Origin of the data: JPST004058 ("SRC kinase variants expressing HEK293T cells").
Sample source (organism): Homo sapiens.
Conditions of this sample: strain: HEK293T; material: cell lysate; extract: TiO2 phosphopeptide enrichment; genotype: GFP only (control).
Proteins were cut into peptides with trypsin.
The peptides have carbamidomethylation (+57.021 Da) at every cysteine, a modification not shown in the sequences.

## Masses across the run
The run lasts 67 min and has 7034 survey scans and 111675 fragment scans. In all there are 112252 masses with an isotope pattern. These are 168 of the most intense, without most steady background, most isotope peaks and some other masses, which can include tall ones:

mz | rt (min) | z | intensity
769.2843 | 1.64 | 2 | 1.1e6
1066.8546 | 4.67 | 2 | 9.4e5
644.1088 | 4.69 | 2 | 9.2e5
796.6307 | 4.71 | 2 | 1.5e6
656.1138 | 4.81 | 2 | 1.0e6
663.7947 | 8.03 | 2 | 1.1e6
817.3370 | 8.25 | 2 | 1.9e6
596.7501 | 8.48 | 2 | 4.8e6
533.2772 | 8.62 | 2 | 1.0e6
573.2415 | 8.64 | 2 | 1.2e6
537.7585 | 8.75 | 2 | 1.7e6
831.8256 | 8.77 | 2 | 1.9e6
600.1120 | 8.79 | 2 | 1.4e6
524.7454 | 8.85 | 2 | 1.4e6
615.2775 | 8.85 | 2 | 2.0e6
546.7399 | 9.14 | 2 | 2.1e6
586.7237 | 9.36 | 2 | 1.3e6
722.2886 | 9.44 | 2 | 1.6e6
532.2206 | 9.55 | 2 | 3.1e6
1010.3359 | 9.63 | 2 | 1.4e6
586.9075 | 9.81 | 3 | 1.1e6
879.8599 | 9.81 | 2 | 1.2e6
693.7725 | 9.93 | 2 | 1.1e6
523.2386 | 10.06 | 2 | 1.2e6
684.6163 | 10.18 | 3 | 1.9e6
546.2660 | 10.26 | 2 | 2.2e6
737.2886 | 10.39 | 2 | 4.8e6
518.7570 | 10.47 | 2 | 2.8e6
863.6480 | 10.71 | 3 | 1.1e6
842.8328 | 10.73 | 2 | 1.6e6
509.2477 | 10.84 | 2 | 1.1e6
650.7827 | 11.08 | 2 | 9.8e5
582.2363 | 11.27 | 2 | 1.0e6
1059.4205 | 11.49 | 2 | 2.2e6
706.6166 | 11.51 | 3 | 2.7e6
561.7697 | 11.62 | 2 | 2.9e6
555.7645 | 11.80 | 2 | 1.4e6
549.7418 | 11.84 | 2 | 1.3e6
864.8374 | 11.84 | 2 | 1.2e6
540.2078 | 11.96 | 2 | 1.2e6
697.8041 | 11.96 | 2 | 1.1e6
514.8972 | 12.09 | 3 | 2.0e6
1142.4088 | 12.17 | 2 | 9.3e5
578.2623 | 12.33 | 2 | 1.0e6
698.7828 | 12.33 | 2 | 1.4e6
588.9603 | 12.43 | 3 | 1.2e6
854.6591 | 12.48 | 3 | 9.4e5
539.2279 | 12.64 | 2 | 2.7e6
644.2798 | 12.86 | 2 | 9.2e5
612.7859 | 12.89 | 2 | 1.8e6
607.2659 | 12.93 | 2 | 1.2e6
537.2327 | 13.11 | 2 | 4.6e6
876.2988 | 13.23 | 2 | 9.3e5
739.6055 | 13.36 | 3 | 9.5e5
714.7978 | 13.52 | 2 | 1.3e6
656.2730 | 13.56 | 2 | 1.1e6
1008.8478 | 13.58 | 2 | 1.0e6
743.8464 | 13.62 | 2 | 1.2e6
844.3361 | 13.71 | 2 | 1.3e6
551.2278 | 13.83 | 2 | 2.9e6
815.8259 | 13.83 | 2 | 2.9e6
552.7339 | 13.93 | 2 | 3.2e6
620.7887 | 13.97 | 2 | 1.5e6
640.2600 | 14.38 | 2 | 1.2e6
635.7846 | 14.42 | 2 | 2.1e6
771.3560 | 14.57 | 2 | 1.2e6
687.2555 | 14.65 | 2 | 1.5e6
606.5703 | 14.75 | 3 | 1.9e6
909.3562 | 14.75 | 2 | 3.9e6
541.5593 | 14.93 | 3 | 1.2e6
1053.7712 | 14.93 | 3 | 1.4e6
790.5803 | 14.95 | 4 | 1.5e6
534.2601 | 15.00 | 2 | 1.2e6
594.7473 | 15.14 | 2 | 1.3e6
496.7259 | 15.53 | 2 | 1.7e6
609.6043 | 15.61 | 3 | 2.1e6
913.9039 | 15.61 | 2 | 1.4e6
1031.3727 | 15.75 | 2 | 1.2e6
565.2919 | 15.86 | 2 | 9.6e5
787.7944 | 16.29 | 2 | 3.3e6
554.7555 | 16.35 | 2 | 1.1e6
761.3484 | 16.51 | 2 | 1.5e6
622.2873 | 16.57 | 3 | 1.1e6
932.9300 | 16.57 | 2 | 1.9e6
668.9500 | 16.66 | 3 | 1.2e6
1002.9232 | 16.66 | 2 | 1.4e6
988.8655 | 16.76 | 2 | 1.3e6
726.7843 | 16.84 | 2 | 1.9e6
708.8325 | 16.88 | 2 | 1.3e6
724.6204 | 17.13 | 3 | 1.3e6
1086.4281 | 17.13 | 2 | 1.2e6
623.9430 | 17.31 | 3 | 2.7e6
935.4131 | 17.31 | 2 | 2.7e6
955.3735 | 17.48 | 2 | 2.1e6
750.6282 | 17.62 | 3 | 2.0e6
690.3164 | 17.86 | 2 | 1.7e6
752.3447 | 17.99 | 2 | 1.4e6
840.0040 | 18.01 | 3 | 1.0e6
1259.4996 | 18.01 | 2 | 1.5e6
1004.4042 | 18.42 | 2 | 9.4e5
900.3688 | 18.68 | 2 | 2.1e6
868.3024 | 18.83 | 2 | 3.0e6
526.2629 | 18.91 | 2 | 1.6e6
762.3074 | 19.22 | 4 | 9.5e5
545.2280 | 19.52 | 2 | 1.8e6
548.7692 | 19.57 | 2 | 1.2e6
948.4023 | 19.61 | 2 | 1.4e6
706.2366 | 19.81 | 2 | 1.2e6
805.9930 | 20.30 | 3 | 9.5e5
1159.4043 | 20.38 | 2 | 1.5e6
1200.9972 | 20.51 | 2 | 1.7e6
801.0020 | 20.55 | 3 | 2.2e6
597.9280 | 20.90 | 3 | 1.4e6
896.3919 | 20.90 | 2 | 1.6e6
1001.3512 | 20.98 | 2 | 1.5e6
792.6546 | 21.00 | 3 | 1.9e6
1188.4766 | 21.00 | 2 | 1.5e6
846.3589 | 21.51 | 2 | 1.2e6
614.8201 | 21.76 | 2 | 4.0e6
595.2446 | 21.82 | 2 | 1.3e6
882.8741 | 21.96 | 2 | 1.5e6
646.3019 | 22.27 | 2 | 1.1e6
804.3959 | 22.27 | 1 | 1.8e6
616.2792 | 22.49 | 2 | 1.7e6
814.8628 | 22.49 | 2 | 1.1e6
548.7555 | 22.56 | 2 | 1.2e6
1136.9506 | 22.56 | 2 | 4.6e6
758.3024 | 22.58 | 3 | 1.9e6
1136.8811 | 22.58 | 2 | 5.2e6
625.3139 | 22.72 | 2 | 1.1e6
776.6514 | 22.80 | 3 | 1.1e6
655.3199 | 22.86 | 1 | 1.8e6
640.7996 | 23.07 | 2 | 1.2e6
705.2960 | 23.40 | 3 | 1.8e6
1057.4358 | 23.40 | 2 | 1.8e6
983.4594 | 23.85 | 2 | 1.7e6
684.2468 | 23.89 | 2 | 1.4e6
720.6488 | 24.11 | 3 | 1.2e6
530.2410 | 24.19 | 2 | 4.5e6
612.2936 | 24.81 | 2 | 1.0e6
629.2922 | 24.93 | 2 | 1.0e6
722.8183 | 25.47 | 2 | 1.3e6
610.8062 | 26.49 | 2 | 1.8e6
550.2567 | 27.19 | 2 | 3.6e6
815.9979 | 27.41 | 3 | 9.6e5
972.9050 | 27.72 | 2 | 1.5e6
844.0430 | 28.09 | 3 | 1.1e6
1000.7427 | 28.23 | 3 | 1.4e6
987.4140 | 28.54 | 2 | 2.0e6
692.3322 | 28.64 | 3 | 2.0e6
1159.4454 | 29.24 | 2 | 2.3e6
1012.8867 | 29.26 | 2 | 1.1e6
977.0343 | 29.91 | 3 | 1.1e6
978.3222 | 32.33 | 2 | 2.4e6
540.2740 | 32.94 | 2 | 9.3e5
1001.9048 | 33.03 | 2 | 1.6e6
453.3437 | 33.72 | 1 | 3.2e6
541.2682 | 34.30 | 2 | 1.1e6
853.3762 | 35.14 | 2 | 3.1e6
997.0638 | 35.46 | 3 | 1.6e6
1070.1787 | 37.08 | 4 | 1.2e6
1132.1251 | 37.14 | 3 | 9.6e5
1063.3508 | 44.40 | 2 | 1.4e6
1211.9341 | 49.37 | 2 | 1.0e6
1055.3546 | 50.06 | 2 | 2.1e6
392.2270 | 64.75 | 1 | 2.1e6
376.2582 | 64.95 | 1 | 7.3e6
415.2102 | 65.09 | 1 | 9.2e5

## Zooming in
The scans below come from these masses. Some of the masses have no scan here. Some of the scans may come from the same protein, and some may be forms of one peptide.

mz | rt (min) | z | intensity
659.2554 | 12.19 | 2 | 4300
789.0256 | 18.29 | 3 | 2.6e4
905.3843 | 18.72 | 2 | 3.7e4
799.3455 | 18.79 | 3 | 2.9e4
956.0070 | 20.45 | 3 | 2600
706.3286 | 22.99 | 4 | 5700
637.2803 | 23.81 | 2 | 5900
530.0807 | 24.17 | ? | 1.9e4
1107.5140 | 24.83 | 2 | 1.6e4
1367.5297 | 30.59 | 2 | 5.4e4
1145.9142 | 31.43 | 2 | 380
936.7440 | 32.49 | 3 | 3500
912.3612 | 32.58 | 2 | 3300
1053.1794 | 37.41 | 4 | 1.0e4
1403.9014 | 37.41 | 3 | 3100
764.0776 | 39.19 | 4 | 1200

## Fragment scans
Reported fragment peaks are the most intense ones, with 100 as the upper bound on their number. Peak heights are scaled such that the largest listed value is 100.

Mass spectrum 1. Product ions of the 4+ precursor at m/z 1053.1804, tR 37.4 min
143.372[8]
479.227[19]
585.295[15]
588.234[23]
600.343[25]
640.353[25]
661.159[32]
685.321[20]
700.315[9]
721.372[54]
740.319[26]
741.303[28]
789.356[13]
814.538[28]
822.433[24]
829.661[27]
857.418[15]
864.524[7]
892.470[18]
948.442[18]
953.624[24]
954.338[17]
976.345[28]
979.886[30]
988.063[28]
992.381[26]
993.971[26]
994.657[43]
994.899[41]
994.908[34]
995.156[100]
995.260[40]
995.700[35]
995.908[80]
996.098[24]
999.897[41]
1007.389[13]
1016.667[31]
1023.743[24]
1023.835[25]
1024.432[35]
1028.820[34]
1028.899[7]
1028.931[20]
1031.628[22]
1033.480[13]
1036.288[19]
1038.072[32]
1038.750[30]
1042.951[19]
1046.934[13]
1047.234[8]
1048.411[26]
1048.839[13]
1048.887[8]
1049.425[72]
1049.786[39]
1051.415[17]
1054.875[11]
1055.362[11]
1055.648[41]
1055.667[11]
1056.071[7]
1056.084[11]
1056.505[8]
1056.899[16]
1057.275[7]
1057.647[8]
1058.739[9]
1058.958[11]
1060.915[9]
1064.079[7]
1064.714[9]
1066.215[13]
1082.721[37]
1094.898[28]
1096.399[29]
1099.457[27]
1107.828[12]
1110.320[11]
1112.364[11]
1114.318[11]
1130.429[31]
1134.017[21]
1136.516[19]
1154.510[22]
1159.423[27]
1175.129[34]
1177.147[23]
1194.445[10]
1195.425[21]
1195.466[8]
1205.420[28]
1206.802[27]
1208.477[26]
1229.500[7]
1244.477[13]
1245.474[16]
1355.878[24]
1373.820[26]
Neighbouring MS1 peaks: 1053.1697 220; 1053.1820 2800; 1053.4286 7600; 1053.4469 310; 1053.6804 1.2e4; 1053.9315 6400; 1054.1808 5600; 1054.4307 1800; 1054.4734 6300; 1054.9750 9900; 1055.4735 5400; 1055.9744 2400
Peak assignments: 585.295 y5; 1195.466 y10; 1094.898 y19^2+; 1130.429 y20^2+; 1194.445 y22^2+; 829.661 y23^3+; 1206.802 y33^3+; 1244.477 y34^3+; 994.657 y36^4+; 479.227 b4; 892.470 b8; 1136.516 b10; 1048.411 y9-H2O; 994.908 y36^4+ isotope; 995.156 y36^4+ 2nd isotope
Call: FSPFLQTAEDNTQDEVAGAPADHHGPS(ph)DEEQGS(ph)PPEDK, probability 90%
Protein: Ras-responsive element-binding protein 1 (RREB1, Q92766)

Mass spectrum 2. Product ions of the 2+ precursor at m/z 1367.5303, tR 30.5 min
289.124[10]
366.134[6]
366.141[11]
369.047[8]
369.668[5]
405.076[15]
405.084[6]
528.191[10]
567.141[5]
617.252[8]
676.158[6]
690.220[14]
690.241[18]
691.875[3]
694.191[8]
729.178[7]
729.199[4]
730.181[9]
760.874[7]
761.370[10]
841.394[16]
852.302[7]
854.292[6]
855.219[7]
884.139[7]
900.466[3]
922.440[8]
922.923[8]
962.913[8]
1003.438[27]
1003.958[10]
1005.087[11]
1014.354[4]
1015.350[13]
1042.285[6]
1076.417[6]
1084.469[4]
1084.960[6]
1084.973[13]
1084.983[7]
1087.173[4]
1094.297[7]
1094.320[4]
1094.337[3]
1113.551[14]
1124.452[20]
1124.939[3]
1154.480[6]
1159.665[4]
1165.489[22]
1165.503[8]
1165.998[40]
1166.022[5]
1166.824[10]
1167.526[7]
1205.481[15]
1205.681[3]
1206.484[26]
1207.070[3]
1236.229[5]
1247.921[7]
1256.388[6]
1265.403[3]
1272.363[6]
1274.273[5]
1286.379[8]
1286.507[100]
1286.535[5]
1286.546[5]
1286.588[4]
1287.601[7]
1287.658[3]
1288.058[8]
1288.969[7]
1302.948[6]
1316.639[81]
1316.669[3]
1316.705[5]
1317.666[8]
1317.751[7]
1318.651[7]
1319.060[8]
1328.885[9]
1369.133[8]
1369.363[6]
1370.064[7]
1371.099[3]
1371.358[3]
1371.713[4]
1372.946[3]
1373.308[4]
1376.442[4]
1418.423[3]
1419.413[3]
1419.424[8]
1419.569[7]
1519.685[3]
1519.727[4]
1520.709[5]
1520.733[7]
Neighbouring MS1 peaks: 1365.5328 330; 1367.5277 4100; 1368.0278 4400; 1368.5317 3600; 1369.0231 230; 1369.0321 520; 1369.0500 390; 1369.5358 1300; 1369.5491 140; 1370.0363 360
Peak assignments: none
Call: no peptide assigned

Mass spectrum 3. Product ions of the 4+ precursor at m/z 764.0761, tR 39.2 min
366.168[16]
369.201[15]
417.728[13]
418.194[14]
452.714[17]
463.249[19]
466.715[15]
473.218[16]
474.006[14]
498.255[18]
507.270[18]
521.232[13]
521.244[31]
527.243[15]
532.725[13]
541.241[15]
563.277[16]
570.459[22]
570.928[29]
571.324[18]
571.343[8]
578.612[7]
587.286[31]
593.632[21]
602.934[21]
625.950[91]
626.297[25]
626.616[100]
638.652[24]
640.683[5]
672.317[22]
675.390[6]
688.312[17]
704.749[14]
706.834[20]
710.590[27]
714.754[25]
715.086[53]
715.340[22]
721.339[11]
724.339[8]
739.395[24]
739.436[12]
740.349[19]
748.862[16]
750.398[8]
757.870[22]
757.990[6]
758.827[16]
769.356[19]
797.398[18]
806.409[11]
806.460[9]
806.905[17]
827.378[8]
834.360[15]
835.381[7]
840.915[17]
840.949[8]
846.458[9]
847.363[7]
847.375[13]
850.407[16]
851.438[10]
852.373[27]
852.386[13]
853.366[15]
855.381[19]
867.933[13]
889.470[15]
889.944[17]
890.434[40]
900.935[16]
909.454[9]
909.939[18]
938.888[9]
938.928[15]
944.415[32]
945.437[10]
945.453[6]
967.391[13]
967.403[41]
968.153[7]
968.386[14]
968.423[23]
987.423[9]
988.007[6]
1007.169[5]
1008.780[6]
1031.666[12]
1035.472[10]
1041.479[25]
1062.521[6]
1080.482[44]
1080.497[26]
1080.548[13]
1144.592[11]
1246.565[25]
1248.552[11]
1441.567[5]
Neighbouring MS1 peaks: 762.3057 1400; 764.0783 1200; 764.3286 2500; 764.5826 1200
Peak assignments: 847.375 y7; 944.415 y8; 1041.479 y9; 521.244 y9^2+; 855.381 y15^2+; 938.888 y16^2+; 987.423 y17^2+; 852.373 b7; 967.403 b8; 1080.482 b9; 1441.567 b12; 846.458 y8-H3PO4; 757.870 y14-H3PO4^2+; 806.409 y15-H3PO4^2+; 834.360 b7-H2O; 1246.565 b11-H3PO4; 672.317 b12-H3PO4^2+; 769.356 b14-H3PO4^2+; 806.905 y15-H3PO4^2+ isotope
Call: EVHDELEDLPS(ph)PPPPLS(ph)PPPTTS(ph)PHK, probability 60%; EVHDELEDLPS(ph)PPPPLS(ph)PPPTT(ph)SPHK, probability 5%; EVHDELEDLPS(ph)PPPPLS(ph)PPPT(ph)TSPHK, probability 5%; another sequence or form, probability 30%
Protein: Gephyrin (GPHN, Q9NQX3), if the peptide is right

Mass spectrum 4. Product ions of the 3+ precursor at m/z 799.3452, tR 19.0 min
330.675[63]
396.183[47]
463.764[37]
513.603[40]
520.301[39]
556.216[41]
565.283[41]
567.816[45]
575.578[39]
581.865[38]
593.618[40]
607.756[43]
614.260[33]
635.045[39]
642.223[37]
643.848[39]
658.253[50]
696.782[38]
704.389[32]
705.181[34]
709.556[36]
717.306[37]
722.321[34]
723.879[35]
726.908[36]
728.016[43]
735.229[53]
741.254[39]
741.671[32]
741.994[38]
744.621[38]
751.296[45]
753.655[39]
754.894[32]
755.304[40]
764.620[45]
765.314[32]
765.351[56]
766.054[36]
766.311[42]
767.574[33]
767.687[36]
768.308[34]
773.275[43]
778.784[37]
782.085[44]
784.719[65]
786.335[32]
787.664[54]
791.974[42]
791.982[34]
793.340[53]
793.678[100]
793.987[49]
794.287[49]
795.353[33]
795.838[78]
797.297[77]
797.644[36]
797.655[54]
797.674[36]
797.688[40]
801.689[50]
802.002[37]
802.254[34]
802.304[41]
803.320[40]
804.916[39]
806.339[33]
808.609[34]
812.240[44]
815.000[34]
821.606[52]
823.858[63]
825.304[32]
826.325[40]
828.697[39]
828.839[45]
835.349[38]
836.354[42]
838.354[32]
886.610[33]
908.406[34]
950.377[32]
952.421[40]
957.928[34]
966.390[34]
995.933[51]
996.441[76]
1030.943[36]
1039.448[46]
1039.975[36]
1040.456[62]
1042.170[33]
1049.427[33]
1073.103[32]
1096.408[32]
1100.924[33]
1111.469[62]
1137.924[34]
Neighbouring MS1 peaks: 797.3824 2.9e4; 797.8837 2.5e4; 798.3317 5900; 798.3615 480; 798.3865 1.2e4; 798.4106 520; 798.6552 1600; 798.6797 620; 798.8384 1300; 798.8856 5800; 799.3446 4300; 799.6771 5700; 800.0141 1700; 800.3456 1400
Peak assignments: 795.353 y14^2+; 823.858 y15^2+; 952.421 y18^2+; 995.933 y19^2+; 1039.448 y20^2+; 722.321 y21^3+; 1111.469 y22^2+; 908.406 b11; 957.928 b20^2+; 836.354 y7-NH3; 786.335 y14-H2O^2+; 1030.943 y20-NH3^2+; 793.340 precursor-H2O^3+; 793.678 precursor-NH3^3+; 996.441 y19^2+ isotope
Call: SSGSSSSGLGTVSNS(ph)PASQRT(ph)PGK, probability 25%; SSGSSSSGLGTVS(ph)NS(ph)PASQRTPGK, probability 15%; SSGSSSSGLGTVSNS(ph)PAS(ph)QRTPGK, probability 15%; SSGSSSSGLGTVSNSPAS(ph)QRT(ph)PGK, probability 10%; another sequence or form, probability 35%
Protein: Histone lysine demethylase PHF8 (PHF8, Q9UPP1), if the peptide is right

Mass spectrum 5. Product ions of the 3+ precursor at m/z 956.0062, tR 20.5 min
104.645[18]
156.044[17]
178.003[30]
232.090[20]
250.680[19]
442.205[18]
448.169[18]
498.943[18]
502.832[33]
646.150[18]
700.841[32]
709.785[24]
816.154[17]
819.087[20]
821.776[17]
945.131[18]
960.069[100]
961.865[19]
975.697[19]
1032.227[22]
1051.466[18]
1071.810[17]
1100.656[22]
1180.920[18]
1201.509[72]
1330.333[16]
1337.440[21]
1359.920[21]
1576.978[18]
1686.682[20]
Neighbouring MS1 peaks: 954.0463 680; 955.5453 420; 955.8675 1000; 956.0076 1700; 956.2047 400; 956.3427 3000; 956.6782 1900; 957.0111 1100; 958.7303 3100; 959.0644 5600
Peak assignments: none
Call: no peptide assigned

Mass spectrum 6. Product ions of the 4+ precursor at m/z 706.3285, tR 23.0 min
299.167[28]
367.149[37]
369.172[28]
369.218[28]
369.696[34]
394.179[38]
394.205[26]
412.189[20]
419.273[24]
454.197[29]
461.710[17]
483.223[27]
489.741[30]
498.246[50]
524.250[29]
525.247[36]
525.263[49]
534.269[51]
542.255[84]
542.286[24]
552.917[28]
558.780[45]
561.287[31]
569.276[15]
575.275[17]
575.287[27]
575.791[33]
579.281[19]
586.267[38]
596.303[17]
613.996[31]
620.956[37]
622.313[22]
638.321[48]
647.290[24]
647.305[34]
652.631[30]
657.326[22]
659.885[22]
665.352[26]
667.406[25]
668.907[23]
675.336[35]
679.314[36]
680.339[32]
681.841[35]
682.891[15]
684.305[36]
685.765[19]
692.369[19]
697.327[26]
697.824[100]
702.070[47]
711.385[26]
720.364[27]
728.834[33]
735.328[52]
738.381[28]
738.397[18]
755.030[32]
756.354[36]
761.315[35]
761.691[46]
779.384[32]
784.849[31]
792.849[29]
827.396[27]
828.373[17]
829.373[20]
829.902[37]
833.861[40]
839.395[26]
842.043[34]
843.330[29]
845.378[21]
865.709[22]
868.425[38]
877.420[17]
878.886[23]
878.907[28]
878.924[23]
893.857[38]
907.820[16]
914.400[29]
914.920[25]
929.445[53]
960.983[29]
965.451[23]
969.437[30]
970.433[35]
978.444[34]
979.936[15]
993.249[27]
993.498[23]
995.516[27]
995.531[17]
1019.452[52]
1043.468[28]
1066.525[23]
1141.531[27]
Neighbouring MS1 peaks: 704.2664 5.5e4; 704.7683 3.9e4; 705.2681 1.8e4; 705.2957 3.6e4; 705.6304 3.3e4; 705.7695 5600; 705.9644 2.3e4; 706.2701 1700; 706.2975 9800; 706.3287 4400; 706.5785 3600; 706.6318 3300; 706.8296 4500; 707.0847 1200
Peak assignments: 498.246 y4; 558.780 y9^2+; 792.849 y13^2+; 828.373 y14^2+; 878.886 y15^2+; 586.267 y15^3+; 914.400 y16^2+; 978.444 y17^2+; 652.631 y17^3+; 842.043 y23^3+; 865.709 y24^3+; 299.167 b3; 542.255 b6; 738.381 b8; 1066.525 b11; 779.384 y14-H3PO4^2+; 829.902 y15-H3PO4^2+; 929.445 y17-H3PO4^2+; 969.437 y17-H2O^2+; 454.197 b5-NH3; 524.250 b6-H2O; 720.364 b8-H2O; 681.841 precursor-H3PO4^4+; 702.070 precursor-NH3^4+; 525.263 PVEQA internal
Call: QVAGDAPVEQATAETAS(ph)PVHREEHGR, probability 60%; QVAGDAPVEQATAET(ph)ASPVHREEHGR, probability 30%
Protein: Ras-responsive element-binding protein 1 (RREB1, Q92766)

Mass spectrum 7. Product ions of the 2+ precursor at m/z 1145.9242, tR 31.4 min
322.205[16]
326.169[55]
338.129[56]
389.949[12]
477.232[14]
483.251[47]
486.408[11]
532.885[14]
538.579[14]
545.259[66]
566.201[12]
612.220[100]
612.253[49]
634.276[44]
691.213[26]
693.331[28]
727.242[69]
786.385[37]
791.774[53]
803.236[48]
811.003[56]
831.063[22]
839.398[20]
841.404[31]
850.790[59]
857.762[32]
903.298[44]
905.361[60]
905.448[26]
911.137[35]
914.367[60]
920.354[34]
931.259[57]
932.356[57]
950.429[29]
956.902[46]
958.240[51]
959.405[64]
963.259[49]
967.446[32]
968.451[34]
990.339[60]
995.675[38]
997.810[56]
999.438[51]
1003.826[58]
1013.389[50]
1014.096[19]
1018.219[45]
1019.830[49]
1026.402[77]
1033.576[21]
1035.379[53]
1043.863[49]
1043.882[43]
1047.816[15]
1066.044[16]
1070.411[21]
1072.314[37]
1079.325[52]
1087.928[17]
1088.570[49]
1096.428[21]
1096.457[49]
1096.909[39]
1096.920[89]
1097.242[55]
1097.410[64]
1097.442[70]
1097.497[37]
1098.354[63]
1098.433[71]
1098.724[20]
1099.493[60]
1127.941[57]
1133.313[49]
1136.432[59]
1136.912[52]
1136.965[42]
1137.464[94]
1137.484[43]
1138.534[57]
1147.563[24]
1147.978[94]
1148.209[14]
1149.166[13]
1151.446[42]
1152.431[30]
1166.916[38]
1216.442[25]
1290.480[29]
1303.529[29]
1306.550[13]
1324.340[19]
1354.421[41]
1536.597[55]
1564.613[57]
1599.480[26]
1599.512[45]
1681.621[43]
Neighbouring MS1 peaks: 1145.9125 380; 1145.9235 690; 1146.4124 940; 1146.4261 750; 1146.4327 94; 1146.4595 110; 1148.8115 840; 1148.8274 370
Peak assignments: none
Call: no peptide assigned

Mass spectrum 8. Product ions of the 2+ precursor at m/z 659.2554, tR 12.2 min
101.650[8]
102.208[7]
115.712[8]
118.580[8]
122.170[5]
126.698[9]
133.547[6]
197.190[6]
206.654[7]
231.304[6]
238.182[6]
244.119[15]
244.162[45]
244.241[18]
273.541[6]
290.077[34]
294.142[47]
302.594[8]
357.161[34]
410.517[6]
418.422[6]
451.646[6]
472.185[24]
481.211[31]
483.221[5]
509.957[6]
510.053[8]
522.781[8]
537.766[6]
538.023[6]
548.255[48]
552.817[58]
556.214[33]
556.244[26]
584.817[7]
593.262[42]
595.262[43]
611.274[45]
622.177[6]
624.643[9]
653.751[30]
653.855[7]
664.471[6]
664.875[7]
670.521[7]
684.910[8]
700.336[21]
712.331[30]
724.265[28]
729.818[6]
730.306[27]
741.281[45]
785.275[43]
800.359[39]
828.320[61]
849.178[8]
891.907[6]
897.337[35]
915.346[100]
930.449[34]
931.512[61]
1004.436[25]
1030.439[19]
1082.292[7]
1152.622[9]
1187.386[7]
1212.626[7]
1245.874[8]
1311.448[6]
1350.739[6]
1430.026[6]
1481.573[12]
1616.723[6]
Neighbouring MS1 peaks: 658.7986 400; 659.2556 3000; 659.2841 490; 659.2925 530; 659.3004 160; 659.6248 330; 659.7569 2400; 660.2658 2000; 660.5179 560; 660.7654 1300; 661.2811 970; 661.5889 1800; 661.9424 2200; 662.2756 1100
Peak assignments: 244.162 y2; 741.281 y6; 828.320 y7; 915.346 y8; 290.077 b2; 724.265 y6-NH3; 897.337 y8-H2O; 930.449 y9-H3PO4; 472.185 b4-H2O
Call: ECISSQSS(ph)DPK, probability 65%; ECISSQS(ph)SDPK, probability 30%
Protein: Transcription factor IIIB 90 kDa subunit (BRF1, Q92994)

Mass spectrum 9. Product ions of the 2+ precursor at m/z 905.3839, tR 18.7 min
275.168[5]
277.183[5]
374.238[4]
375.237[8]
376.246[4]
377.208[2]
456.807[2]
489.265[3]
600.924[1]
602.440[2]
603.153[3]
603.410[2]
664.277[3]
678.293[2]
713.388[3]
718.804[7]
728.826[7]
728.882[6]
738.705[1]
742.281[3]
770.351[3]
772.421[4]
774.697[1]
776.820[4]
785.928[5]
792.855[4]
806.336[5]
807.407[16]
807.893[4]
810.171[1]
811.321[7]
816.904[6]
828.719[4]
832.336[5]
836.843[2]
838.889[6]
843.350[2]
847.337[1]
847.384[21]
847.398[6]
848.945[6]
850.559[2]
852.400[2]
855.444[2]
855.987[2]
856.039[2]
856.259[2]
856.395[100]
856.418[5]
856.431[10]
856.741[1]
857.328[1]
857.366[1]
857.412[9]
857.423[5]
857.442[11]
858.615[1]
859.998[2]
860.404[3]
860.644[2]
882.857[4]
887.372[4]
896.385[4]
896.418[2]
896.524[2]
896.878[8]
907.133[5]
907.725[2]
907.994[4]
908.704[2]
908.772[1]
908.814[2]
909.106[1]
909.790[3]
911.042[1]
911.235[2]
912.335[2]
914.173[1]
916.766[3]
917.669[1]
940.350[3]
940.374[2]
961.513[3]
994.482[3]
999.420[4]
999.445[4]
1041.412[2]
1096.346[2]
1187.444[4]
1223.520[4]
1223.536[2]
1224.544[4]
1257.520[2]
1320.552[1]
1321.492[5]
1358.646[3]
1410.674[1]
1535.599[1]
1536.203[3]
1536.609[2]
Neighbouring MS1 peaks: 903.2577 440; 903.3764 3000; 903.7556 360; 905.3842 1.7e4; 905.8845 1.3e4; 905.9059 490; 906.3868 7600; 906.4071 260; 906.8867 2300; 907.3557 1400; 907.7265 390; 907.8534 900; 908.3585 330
Peak assignments: none
Call: unknown

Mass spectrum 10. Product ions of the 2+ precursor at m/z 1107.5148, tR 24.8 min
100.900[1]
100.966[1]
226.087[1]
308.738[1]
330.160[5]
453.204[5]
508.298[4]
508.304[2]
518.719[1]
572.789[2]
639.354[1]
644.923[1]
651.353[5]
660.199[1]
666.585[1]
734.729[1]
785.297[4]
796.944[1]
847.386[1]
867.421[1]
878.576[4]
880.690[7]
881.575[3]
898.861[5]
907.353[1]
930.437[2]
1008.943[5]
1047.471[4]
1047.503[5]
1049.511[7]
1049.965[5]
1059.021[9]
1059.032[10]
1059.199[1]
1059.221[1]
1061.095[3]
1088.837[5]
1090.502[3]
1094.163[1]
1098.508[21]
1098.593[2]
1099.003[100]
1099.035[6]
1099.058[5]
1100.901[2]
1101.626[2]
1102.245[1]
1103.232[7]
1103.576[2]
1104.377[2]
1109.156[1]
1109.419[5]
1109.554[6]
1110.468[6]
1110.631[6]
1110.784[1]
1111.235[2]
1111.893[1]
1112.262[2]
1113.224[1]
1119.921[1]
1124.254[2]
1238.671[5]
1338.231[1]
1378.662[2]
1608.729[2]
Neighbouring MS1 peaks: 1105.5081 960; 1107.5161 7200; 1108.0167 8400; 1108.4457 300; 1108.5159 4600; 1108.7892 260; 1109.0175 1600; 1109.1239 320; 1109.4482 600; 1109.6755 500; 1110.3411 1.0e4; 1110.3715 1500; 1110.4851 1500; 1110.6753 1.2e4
Peak assignments: 508.298 y4; 847.386 y7; 1047.471 y9; 867.421 b9; 1378.662 y13-H3PO4; 453.204 b5-H2O; 1049.511 b11-NH3; 1608.729 b17-H3PO4; 1098.508 precursor-H2O^2+; 1099.003 precursor-NH3^2+
Call: QVAGDAPVEQATAETAS(ph)PVHR, probability 80%; QVAGDAPVEQATAET(ph)ASPVHR, probability 10%
Protein: Ras-responsive element-binding protein 1 (RREB1, Q92766)

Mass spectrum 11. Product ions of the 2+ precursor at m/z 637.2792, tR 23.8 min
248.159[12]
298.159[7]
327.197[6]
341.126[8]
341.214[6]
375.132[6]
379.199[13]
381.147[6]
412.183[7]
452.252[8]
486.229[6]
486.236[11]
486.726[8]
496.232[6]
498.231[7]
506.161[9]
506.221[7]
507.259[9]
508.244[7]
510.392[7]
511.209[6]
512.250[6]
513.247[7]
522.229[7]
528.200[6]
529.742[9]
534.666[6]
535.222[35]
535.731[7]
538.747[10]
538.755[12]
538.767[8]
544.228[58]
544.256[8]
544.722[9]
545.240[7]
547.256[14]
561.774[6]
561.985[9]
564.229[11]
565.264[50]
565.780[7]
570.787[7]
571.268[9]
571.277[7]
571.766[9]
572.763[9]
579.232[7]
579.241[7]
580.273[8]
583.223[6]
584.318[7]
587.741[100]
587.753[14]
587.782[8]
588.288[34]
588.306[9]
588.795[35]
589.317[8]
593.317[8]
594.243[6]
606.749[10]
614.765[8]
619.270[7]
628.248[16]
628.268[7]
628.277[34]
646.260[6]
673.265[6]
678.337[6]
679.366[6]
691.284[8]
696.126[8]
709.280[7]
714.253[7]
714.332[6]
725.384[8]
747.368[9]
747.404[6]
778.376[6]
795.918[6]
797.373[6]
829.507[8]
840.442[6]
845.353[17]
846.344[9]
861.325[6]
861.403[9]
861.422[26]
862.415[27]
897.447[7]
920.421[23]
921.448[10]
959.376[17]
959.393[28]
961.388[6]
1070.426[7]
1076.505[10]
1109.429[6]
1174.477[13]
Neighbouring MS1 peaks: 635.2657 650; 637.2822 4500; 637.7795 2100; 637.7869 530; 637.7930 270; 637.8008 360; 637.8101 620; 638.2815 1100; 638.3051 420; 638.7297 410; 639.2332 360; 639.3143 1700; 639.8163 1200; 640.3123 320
Peak assignments: 248.159 y2; 379.199 y3; 508.244 y4; 565.264 y5; 678.337 y6; 845.353 y7; 959.393 y8; 544.228 y9^2+; 1174.477 y10; 587.741 y10^2+; 709.280 b6; 547.256 y5-H2O; 747.368 y7-H3PO4; 861.422 y8-H3PO4; 1070.426 y9-NH3; 535.222 y9-H2O^2+; 1076.505 y10-H3PO4; 538.755 y10-H3PO4^2+; 579.232 y10-NH3^2+; 412.183 b4-NH3; 498.231 b5-H3PO4; 691.284 b6-H2O; 797.373 b8-H3PO4; 1109.429 b10-H2O; 588.288 precursor-H3PO4^2+; 628.277 precursor-H2O^2+; 588.795 precursor-H3PO4^2+ isotope
Call: VSQNS(ph)LGEMTK, probability 99%
Protein: Kinase D-interacting substrate of 220 kDa (KIDINS220, Q9ULH0)

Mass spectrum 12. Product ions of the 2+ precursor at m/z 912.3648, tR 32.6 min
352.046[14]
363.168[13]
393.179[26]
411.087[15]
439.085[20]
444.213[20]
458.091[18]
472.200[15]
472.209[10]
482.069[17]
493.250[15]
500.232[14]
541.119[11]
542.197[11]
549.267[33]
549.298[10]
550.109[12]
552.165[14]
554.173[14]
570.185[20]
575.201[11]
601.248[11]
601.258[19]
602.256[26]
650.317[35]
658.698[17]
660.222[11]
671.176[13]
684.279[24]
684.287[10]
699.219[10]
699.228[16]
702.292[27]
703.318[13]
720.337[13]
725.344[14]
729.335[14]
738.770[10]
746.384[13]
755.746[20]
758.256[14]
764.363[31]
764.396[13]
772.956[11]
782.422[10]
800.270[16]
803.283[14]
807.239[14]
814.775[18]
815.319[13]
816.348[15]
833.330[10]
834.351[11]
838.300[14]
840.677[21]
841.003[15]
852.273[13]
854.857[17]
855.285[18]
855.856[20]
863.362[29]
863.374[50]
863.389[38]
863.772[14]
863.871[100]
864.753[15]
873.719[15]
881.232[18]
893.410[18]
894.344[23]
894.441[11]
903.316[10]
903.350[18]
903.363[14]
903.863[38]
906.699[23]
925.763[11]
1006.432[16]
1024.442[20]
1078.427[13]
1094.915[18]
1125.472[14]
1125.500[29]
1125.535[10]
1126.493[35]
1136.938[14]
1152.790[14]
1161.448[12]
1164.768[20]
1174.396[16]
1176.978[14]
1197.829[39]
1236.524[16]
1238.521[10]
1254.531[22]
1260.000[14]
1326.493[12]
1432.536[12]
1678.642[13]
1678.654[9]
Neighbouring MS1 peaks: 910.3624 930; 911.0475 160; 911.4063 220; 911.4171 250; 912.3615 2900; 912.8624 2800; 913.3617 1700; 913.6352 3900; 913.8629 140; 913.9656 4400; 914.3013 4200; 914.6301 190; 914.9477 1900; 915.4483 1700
Peak assignments: 393.179 y3; 549.267 y5; 650.317 y6; 764.363 y7; 893.410 y8; 1024.442 y9; 1125.500 y10; 1254.531 y11; 570.185 b5; 699.228 b6; 800.270 b7; 1174.396 b10; 1006.432 y9-H2O; 1236.524 y11-H2O; 439.085 b4-H2O; 472.200 b5-H3PO4; 552.165 b5-H2O; 601.248 b6-H3PO4; 702.292 b7-H3PO4; 833.330 b8-H3PO4; 863.374 precursor-H3PO4^2+; 903.350 precursor-H2O^2+; 863.871 precursor-H3PO4^2+ isotope
Call: S(ph)DSSLETMENTGVMDK, probability 45%; SDSS(ph)LETMENTGVMDK, probability 30%; SDS(ph)SLETMENTGVMDK, probability 25%
Protein: Phosphatidylinositide phosphatase SAC2 (INPP5F, Q9Y2H2)

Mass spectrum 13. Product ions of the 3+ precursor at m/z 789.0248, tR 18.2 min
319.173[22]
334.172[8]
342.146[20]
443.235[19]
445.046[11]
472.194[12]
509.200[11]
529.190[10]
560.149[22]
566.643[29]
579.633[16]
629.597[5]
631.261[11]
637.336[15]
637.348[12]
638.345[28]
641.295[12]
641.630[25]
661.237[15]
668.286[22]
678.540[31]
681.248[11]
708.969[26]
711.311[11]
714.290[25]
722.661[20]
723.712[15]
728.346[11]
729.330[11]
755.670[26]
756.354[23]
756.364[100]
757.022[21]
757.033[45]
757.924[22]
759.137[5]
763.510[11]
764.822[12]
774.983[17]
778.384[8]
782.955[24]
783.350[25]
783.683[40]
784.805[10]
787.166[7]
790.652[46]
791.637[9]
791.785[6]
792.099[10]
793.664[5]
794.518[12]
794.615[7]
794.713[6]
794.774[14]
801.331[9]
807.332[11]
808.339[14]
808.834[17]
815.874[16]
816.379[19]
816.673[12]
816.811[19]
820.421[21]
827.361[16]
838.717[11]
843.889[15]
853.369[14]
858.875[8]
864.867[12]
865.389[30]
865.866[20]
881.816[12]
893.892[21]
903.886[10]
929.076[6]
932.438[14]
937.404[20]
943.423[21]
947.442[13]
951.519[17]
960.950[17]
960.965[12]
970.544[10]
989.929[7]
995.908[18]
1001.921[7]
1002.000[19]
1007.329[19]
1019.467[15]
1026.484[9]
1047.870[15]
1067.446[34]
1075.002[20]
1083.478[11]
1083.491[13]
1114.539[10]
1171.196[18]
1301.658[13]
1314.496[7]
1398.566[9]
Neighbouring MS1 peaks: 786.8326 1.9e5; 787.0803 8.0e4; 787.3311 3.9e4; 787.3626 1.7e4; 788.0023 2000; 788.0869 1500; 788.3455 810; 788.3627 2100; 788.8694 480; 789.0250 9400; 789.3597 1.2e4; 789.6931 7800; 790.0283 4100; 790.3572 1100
Peak assignments: none
Call: no confident match

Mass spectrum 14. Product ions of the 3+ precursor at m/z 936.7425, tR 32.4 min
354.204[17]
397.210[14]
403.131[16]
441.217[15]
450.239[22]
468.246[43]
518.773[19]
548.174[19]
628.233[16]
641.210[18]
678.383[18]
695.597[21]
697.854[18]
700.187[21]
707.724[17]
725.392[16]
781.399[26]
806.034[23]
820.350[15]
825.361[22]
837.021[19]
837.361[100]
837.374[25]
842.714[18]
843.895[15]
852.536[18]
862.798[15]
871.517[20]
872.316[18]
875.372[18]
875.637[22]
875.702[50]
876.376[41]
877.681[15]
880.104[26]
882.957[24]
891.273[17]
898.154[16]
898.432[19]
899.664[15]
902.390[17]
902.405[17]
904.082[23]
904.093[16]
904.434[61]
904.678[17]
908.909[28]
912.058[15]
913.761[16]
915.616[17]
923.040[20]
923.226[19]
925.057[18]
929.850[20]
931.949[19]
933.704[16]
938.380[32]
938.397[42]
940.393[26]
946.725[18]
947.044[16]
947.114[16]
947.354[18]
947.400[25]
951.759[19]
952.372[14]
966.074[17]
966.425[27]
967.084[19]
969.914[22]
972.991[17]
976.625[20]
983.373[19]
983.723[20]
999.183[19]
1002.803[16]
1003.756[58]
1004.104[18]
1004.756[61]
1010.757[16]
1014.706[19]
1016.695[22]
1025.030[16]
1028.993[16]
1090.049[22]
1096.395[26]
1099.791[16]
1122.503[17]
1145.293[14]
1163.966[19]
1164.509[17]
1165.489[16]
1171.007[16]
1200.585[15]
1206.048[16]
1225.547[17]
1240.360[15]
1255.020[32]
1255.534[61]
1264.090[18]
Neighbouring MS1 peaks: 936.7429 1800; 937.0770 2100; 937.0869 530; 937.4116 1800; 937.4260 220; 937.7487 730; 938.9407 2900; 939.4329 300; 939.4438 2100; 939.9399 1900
Peak assignments: none
Call: unidentified

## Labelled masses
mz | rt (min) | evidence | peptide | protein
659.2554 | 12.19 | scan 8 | ECISSQSS(ph)DPK (site uncertain) | BRF1
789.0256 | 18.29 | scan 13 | unlabelled | -
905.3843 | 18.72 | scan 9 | unlabelled | -
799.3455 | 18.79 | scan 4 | SSGSSSSGLGTVSNS(ph)PASQRT(ph)PGK (only a guess) | PHF8, if the peptide is right
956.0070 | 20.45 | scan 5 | unlabelled | -
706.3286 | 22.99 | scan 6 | QVAGDAPVEQATAETAS(ph)PVHREEHGR (site uncertain) | RREB1
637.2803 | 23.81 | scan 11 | VSQNS(ph)LGEMTK | KIDINS220
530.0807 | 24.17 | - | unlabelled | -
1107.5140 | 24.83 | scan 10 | QVAGDAPVEQATAETAS(ph)PVHR (site uncertain) | RREB1
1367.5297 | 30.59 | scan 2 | unlabelled | -
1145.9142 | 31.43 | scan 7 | unlabelled | -
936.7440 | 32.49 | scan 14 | unlabelled | -
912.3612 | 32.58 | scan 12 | S(ph)DSSLETMENTGVMDK (site uncertain) | INPP5F
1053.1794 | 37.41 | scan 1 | FSPFLQTAEDNTQDEVAGAPADHHGPS(ph)DEEQGS(ph)PPEDK | RREB1
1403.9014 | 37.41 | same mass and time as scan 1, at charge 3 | FSPFLQTAEDNTQDEVAGAPADHHGPS(ph)DEEQGS(ph)PPEDK | RREB1
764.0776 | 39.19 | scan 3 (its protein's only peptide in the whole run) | EVHDELEDLPS(ph)PPPPLS(ph)PPPTTS(ph)PHK (uncertain) | GPHN, if the peptide is right (rests on one peptide)

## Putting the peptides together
- Scans 1, 6 and 10: 3 peptides of Ras-responsive element-binding protein 1 (RREB1, Q92766). These scans cover residues 1193-1230 and 1304-1329 of its 1687 residues.